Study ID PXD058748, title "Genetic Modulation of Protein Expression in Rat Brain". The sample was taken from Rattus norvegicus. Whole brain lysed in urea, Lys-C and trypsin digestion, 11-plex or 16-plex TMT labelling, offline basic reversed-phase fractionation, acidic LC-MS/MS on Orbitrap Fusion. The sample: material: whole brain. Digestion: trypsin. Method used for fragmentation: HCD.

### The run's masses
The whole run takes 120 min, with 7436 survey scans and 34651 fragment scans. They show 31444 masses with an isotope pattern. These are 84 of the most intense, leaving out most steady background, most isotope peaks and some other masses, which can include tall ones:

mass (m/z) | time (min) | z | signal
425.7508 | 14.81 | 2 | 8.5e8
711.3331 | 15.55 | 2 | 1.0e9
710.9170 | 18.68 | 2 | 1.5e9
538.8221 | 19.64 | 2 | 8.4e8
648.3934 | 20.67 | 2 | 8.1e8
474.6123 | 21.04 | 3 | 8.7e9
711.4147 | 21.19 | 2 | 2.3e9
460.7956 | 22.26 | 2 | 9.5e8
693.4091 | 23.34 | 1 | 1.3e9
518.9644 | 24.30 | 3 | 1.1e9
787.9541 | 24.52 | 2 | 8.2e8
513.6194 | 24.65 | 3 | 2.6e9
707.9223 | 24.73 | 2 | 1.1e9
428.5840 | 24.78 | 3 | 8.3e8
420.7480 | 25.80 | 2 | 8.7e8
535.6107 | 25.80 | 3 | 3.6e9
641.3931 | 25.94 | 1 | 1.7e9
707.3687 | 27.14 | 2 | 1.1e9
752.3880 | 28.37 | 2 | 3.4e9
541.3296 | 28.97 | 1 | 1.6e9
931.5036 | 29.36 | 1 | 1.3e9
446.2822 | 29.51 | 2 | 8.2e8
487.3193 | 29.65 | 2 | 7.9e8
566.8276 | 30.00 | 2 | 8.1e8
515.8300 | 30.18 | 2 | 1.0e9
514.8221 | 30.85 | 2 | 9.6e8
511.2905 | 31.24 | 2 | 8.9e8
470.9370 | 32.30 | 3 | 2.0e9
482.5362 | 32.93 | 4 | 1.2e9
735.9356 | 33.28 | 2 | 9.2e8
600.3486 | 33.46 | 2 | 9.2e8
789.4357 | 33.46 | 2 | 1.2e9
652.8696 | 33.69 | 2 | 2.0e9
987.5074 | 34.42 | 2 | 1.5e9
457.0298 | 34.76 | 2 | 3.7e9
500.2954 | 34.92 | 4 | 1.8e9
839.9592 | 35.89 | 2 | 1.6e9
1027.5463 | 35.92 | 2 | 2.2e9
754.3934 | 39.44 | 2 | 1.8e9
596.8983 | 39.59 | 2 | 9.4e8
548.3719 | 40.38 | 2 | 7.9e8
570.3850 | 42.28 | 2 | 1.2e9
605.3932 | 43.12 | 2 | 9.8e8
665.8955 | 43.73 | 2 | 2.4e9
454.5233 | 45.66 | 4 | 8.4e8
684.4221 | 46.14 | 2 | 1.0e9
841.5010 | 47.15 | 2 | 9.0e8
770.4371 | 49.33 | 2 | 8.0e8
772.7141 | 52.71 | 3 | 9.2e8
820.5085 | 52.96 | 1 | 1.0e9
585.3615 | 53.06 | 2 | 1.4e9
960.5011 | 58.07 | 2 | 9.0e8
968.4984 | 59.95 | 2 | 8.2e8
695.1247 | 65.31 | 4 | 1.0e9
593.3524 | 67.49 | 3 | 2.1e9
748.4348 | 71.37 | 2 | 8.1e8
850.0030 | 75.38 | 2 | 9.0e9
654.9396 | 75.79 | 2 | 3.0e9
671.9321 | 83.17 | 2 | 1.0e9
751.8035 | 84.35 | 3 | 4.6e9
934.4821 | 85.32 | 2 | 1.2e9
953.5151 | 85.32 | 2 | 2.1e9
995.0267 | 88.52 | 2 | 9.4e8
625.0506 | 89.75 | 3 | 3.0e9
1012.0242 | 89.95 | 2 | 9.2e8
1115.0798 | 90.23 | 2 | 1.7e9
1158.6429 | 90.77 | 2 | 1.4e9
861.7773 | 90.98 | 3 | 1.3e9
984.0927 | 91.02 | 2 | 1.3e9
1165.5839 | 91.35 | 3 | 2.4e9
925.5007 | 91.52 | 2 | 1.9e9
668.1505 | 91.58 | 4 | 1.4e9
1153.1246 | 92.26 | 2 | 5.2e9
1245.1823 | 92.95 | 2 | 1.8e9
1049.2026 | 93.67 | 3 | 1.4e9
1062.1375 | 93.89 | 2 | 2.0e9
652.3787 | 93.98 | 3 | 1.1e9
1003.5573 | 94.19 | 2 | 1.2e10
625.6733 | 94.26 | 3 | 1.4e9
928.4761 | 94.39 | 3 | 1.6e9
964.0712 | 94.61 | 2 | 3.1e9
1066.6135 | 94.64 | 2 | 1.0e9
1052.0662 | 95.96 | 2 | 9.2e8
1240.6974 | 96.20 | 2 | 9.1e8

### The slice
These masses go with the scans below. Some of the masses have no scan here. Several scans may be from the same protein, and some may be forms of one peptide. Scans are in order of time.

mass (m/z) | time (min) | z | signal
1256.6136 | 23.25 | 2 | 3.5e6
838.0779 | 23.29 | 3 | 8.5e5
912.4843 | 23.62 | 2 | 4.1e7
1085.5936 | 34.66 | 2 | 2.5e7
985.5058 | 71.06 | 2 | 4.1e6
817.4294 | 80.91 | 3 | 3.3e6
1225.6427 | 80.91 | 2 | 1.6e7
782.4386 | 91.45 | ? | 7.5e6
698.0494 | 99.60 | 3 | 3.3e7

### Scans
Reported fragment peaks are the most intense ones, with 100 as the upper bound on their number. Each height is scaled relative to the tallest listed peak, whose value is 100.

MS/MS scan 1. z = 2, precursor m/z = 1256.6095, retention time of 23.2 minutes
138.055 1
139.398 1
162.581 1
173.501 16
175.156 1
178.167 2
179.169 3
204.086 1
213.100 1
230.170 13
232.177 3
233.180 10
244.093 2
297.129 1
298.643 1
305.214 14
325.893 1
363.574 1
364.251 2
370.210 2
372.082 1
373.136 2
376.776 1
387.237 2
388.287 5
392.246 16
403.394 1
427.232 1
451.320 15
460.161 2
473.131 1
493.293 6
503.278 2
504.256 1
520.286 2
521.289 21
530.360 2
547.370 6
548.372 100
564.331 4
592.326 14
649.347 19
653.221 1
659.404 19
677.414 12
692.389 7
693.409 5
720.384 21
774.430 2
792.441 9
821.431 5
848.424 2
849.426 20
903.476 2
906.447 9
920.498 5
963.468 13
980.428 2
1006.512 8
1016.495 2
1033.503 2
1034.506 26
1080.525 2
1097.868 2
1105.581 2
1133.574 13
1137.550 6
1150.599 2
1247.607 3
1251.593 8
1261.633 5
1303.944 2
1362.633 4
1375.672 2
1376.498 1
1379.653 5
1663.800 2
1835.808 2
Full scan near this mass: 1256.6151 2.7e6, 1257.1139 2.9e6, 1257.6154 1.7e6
Peak identities: y1+ 451.320 | y2+ 548.372 | y3+ 677.414 | y4+ 792.441 | y5+ 920.498 | y6+ 1080.525 | y7+ 1137.550 | y8+ 1251.593 | y9+ 1379.653 | y13+ 1663.800 | b1+ 392.246 | b2+ 521.289 | b3+ 592.326 | b4+ 649.347 | b5+ 720.384 | b6+ 849.426 | b7+ 906.447 | b8+ 963.468 | b9+ 1034.506 | b10+ 1133.574 | b11+ 1261.633 | b12+ 1375.672 | b16+ 1835.808 | y2-H2O+ 530.360 | y3-H2O+ 659.404 | y4-H2O+ 774.430 | y5-NH3+ 903.476 | y9-NH3+ 1362.633 | b2-H2O+ 503.278 | b9-H2O+ 1016.495 | a1+ 364.251 | a2+ 493.293 | a3+ 564.331 | a5+ 692.389 | a6+ 821.431 | a9+ 1006.512 | a10+ 1105.581 | parent-H2O++ 1247.607 | internal-QD 244.093 | internal-QDE 373.136 | internal-QNGC[Carbamidomethyl] 460.161 | whole tag 305.214
Matches:
1. [TMTpro]-SEAGAEGGAVQNGC[Carbamidomethyl]QDEPK[TMTpro] (confidence 99%)
Source protein: Adenylate cyclase type 9 (Adcy9, M0R5U4)

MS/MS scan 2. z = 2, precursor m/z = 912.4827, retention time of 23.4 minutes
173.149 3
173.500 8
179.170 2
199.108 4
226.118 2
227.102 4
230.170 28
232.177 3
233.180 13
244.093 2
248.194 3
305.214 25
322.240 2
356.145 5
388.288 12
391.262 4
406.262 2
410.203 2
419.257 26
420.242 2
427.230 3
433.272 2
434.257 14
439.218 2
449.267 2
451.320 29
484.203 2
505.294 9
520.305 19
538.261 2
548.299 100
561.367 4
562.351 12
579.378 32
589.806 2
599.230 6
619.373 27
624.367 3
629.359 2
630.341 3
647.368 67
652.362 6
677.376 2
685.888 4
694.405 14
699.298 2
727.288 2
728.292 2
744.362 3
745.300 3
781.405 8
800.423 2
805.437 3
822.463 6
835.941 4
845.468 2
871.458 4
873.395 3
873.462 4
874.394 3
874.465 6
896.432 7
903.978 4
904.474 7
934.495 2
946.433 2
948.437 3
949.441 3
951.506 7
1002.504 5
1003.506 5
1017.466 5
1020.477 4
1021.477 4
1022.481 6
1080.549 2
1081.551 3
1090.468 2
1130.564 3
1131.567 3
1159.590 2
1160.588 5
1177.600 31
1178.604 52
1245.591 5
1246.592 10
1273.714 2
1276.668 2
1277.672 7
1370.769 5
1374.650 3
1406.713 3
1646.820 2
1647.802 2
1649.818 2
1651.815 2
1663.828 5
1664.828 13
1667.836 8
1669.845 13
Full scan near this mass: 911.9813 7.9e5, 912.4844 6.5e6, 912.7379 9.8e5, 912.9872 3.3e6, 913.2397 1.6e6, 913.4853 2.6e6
Peak identities: y1+ 451.320 | y2+ 579.378 | y3+ 694.405 | y4+ 822.463 | y5+ 951.506 | y6+ 1080.549 | y7+ 1177.600 | y8+ 1276.668 | b1+ 419.257 | b2+ 548.299 | b3+ 647.368 | b5+ 873.462 | b6+ 1002.504 | b7+ 1130.564 | b8+ 1245.591 | y2-H2O+ 561.367 | y2-NH3+ 562.351 | y3-NH3+ 677.376 | y4-NH3+ 805.437 | y7-H2O+ 1159.590 | b3-H2O+ 629.359 | b3-NH3+ 630.341 | a1+ 391.262 | a2+ 520.305 | a3+ 619.373 | a5+ 845.468 | parent-NH3++ 903.978 | internal-PE-CO 199.108 | internal-PE 227.102 | internal-QD 244.093 | internal-PEE 356.145 | internal-PEEQ 484.203 | internal-PEEQD 599.230 | internal-PEEQDQ 727.288 | whole tag 305.214 | parent-NH3++ isotope 904.474 | b6+ isotope 1003.506 | b7+ isotope 1131.567
Matches:
1. [TMTpro]-NEVPEEQDQK[TMTpro] (confidence 99%)
Source protein: LIM and calponin homology domains 1 (Limch1, A0A8I5XVC5)

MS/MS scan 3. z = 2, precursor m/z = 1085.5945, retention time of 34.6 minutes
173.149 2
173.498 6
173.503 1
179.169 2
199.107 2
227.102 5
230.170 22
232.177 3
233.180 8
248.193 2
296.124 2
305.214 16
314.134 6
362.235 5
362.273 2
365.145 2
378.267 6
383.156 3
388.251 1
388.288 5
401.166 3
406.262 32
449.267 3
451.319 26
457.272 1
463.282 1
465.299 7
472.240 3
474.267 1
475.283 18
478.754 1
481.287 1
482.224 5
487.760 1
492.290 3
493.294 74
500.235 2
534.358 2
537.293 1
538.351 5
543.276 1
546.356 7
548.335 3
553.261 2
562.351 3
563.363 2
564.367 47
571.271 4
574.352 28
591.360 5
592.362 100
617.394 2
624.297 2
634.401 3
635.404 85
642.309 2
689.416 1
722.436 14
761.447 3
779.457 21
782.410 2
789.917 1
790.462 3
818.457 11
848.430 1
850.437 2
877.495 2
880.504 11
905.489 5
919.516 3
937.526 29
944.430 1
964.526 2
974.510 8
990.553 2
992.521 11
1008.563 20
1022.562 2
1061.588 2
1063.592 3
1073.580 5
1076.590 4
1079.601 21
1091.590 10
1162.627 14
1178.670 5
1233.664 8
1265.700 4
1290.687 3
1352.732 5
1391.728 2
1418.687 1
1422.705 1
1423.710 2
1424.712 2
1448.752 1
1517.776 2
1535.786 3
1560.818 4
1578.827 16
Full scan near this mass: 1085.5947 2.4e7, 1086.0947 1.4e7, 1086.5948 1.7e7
Peak identities: y1+ 451.319 | y2+ 538.351 | y3+ 635.404 | y4+ 722.436 | y5+ 779.457 | y6+ 880.504 | y7+ 937.526 | y8+ 1008.563 | y9+ 1079.601 | y10+ 1178.670 | y11+ 1265.700 | y12+ 1352.732 | y14+ 1578.827 | y14++ 789.917 | b1+ 406.262 | b2+ 493.294 | b3+ 592.362 | b4+ 689.416 | b5+ 818.457 | b6+ 905.489 | b7+ 992.521 | b8+ 1091.590 | b9+ 1162.627 | b10+ 1233.664 | b11+ 1290.687 | b12+ 1391.728 | b13+ 1448.752 | b14+ 1535.786 | y3-H2O+ 617.394 | y5-H2O+ 761.447 | y7-H2O+ 919.516 | y8-H2O+ 990.553 | y9-H2O+ 1061.588 | y14-H2O+ 1560.818 | b2-H2O+ 475.283 | b3-H2O+ 574.352 | b7-H2O+ 974.510 | b8-H2O+ 1073.580 | b14-H2O+ 1517.776 | a1+ 378.267 | a2+ 465.299 | a3+ 564.367 | a5+ 790.462 | a6+ 877.495 | a7+ 964.526 | a8+ 1063.592 | parent-H2O++ 1076.590 | internal-PE-CO 199.107 | internal-PE 227.102 | internal-PES-H2O 296.124 | internal-PES 314.134 | internal-PESS 401.166 | internal-PESSV 500.235 | internal-PESSVA 571.271 | whole tag 305.214
Matches:
1. [TMTpro]-TSVPESSVAAGTGSPSK[TMTpro] (confidence 99%)
Source protein: LIM and calponin homology domains 1 (Limch1, A0A8I5XVC5)

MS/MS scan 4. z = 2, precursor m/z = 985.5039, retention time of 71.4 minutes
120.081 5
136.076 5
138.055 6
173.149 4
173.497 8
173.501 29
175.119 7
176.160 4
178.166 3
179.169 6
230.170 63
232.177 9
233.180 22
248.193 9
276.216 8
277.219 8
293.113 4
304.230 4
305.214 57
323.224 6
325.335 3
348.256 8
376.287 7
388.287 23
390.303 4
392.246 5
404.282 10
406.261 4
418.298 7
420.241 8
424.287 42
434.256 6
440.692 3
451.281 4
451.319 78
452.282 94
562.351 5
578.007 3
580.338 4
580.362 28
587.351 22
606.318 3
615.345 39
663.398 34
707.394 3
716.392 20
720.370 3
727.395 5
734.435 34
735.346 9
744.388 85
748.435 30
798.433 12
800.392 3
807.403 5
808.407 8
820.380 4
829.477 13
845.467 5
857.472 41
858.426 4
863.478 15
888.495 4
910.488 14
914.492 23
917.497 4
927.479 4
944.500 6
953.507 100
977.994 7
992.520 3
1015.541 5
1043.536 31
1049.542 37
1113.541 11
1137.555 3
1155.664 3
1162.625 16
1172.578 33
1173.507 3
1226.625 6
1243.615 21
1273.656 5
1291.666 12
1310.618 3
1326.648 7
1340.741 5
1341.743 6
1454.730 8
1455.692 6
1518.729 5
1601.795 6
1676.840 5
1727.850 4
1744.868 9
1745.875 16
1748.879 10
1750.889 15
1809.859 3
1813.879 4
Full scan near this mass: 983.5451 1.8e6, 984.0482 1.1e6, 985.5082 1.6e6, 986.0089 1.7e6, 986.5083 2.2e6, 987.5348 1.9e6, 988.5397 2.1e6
Peak identities: y1+ 451.319 | y2+ 580.362 | y3+ 727.395 | y4+ 798.433 | y5+ 927.479 | y7+ 1113.541 | y8+ 1226.625 | y10+ 1518.729 | b1+ 452.282 | b2+ 615.345 | b3+ 744.388 | b4+ 857.472 | b5+ 914.492 | b6+ 1043.536 | b7+ 1172.578 | b8+ 1243.615 | y2-H2O+ 562.351 | y3-CH4SO+ 663.398 | y4-CH4SO+ 734.435 | y5-CH4SO+ 863.478 | y6-CH4SO+ 992.520 | y7-CH4SO+ 1049.542 | y8-CH4SO+ 1162.625 | y9-CH4SO+ 1291.666 | y10-CH4SO+ 1454.730 | b9-CH4SO+ 1326.648 | b10-CH4SO+ 1455.692 | a1+ 424.287 | a2+ 587.351 | a3+ 716.392 | a4+ 829.477 | a6+ 1015.541 | parent-CH4SO++ 953.507 | internal-YE 293.113 | imm F 120.081 | imm Y 136.076 | whole tag 305.214
Matches:
1. [TMTpro]-FYELGEEAM[Oxidation]EK[TMTpro] (confidence 99%)
Source protein: Potassium voltage-gated channel subfamily A member 1 (Kcna1, P10499)

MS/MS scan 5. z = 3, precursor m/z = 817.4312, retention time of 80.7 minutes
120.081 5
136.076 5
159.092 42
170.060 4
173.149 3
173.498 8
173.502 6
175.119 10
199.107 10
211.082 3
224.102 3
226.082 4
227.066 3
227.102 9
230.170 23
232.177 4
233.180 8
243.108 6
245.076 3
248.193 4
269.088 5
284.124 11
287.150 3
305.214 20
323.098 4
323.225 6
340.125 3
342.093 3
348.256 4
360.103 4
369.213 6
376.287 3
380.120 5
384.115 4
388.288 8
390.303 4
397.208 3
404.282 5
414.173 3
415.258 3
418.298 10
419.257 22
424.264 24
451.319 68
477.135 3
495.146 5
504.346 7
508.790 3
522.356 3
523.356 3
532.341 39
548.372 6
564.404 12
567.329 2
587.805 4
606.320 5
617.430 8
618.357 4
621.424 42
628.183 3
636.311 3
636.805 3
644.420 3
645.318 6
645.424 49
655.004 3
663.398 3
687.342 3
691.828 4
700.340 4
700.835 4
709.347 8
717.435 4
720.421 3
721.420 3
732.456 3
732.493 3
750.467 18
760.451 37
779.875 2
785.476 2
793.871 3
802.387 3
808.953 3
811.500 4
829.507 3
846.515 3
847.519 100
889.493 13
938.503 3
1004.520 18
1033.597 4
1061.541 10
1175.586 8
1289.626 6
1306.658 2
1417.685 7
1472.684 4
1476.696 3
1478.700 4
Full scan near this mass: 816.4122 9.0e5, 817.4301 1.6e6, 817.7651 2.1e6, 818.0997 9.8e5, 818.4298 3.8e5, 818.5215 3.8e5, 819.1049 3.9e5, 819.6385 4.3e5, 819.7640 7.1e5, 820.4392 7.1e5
Peak identities: y1+ 451.319 | y2+ 564.404 | y3+ 621.424 | y4+ 750.467 | y5+ 847.519 | y5++ 424.264 | y6+ 1033.597 | b1+ 419.257 | b2+ 532.341 | b3+ 645.424 | b4+ 760.451 | b5+ 889.493 | b6+ 1004.520 | b7+ 1061.541 | b8+ 1175.586 | b9+ 1289.626 | b10+ 1417.685 | y4-H2O+ 732.456 | y5-H2O+ 829.507 | y5-H2O++ 415.258 | y6-NH3++ 508.790 | a2+ 504.346 | a3+ 617.430 | internal-PE-CO 199.107 | internal-DE-H2O 227.066 | internal-PE 227.102 | internal-NQ 243.108 | internal-DE 245.076 | internal-PEG 284.124 | internal-DED-H2O 342.093 | internal-DED 360.103 | internal-PEGL 397.208 | internal-GNNQ 414.173 | imm W 159.092 | whole tag 305.214
Matches:
1. [TMTpro]-NLIDEDGNNQWPEGLK[TMTpro] (confidence 99%)
Source protein: Importin 5 (Ipo5, A0ABK0LAL4)

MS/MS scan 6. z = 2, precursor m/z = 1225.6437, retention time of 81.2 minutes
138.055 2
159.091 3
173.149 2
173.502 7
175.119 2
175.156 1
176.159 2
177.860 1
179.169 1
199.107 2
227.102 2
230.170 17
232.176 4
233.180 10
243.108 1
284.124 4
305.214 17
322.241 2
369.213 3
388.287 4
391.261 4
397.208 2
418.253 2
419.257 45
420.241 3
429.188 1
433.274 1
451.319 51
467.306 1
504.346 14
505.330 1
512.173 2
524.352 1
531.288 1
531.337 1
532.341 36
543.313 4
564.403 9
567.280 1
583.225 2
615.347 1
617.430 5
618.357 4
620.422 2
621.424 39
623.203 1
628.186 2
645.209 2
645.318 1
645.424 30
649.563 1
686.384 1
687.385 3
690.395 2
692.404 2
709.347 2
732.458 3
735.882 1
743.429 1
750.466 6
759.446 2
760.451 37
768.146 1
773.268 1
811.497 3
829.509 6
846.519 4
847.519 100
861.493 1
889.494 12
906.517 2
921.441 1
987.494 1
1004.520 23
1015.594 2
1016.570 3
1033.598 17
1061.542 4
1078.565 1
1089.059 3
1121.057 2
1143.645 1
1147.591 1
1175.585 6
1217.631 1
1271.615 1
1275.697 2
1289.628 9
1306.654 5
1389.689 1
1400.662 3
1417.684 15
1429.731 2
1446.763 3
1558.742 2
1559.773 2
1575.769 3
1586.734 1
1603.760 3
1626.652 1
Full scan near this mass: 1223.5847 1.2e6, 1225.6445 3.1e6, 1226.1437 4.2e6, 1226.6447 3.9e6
The same neutral mass as scan 5, in a different charge state and at about the same time. Shared peaks include scan 5's b9+, b10+, y1+, y2+, y3+, y4+, y5+ and y6+.
Peak identities: y1+ 451.319 | y2+ 564.403 | y3+ 621.424 | y4+ 750.466 | y5+ 847.519 | y6+ 1033.598 | y8+ 1275.697 | y10+ 1446.763 | b1+ 419.257 | b2+ 532.341 | b3+ 645.424 | b4+ 760.451 | b5+ 889.494 | b6+ 1004.520 | b7+ 1061.542 | b8+ 1175.585 | b9+ 1289.628 | b10+ 1417.684 | b11+ 1603.760 | y4-H2O+ 732.458 | y5-H2O+ 829.509 | y6-H2O+ 1015.594 | y6-NH3+ 1016.570 | y7-H2O+ 1143.645 | y10-NH3+ 1429.731 | b4-NH3+ 743.429 | b6-NH3+ 987.494 | b9-H2O+ 1271.615 | b10-NH3+ 1400.662 | b11-NH3+ 1586.734 | a1+ 391.261 | a2+ 504.346 | a3+ 617.430 | a5+ 861.493 | a8+ 1147.591 | a10+ 1389.689 | a11+ 1575.769 | internal-PE-CO 199.107 | internal-PE 227.102 | internal-NQ 243.108 | internal-PEG 284.124 | internal-PEGL 397.208 | internal-NQW 429.188 | imm W 159.091 | whole tag 305.214
Matches:
1. [TMTpro]-NLIDEDGNNQWPEGLK[TMTpro] (confidence 99%)
Source protein: Importin 5 (Ipo5, A0ABK0LAL4)

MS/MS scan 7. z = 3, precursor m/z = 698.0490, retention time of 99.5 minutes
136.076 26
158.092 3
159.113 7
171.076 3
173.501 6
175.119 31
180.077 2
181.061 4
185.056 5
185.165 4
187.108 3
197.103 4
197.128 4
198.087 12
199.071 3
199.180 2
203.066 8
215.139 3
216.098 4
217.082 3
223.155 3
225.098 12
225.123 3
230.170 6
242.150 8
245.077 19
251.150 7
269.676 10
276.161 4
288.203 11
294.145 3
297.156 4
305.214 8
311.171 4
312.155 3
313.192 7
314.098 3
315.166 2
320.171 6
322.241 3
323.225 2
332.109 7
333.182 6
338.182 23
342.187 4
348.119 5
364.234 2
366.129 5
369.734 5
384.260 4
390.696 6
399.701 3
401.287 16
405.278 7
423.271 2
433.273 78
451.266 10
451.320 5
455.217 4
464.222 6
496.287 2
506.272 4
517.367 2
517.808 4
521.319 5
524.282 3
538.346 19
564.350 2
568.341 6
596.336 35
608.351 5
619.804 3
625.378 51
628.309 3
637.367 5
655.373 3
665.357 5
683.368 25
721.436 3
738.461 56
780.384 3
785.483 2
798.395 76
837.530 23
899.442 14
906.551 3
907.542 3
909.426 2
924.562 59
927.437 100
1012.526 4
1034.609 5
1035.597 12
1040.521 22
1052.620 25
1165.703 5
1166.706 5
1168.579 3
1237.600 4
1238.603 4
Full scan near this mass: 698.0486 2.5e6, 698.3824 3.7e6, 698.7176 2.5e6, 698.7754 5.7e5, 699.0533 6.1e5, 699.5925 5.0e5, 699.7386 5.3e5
Peak identities: y1+ 175.119 | y2+ 288.203 | y3+ 401.287 | y4+ 538.346 | y4++ 269.676 | y5+ 625.378 | y5++ 313.192 | y6+ 738.461 | y6++ 369.734 | y7+ 837.530 | y8+ 924.562 | y9+ 1052.620 | y10+ 1165.703 | b1+ 433.273 | b2+ 596.336 | b3+ 683.368 | b4+ 798.395 | b5+ 927.437 | b6+ 1040.521 | b7+ 1168.579 | y1-NH3+ 158.092 | y3-NH3+ 384.260 | y4-NH3+ 521.319 | y5-NH3+ 608.351 | y6-NH3+ 721.436 | y8-H2O+ 906.551 | y8-NH3+ 907.542 | y9-H2O+ 1034.609 | y9-NH3+ 1035.597 | y9-H2O++ 517.808 | b3-H2O+ 665.357 | b4-H2O+ 780.384 | b5-H2O+ 909.426 | b8-H2O+ 1237.600 | a1+ 405.278 | a2+ 568.341 | a3+ 655.373 | a5+ 899.442 | a6+ 1012.526 | internal-SV-CO 159.113 | internal-SD-H2O 185.056 | internal-SV 187.108 | internal-SH-CO 197.103 | internal-QS-H2O 198.087 | internal-SD 203.066 | internal-QS 216.098 | internal-DE-CO 217.082 | internal-HL-CO 223.155 | internal-SH 225.098 | internal-LQ 242.150 | internal-DE 245.077 | internal-HL 251.150 | internal-QSV-H2O 297.156 | internal-SDE-H2O 314.098 | internal-QSV 315.166 | internal-ISH-H2O 320.171 | internal-SDE 332.109 | internal-ISH 338.182 | internal-YSD-H2O 348.119 | internal-HLL 364.234 | internal-YSD 366.129 | internal-ISHL 451.266 | imm Y 136.076 | whole tag 305.214 | y10+ isotope 1166.706 | b8-H2O+ isotope 1238.603
Matches:
1. [TMTpro]-QYSDELQSVISHLLR (confidence 99%)
Source protein: Sorting nexin-4 (Snx4, A0A8I6AAD8)

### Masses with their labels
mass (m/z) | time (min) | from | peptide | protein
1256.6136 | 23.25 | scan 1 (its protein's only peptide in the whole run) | [TMTpro]-SEAGAEGGAVQNGC[Carbamidomethyl]QDEPK[TMTpro] | Adcy9 (rests on one peptide)
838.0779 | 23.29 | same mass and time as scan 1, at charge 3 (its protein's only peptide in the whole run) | [TMTpro]-SEAGAEGGAVQNGC[Carbamidomethyl]QDEPK[TMTpro] | Adcy9 (rests on one peptide)
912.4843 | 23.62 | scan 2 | [TMTpro]-NEVPEEQDQK[TMTpro] | Limch1
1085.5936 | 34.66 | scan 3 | [TMTpro]-TSVPESSVAAGTGSPSK[TMTpro] | Limch1
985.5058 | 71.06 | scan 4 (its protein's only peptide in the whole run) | [TMTpro]-FYELGEEAM[Oxidation]EK[TMTpro] | Kcna1 (rests on one peptide)
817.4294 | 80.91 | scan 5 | [TMTpro]-NLIDEDGNNQWPEGLK[TMTpro] | Ipo5
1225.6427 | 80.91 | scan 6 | [TMTpro]-NLIDEDGNNQWPEGLK[TMTpro] | Ipo5
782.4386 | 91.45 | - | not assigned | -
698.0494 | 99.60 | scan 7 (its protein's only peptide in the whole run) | [TMTpro]-QYSDELQSVISHLLR | Snx4 (rests on one peptide)

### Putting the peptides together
- Scans 2 and 3: 2 peptides of LIM and calponin homology domains 1 (Limch1, A0A8I5XVC5). These scans cover residues 960-976 and 1138-1147 of its 1561 residues.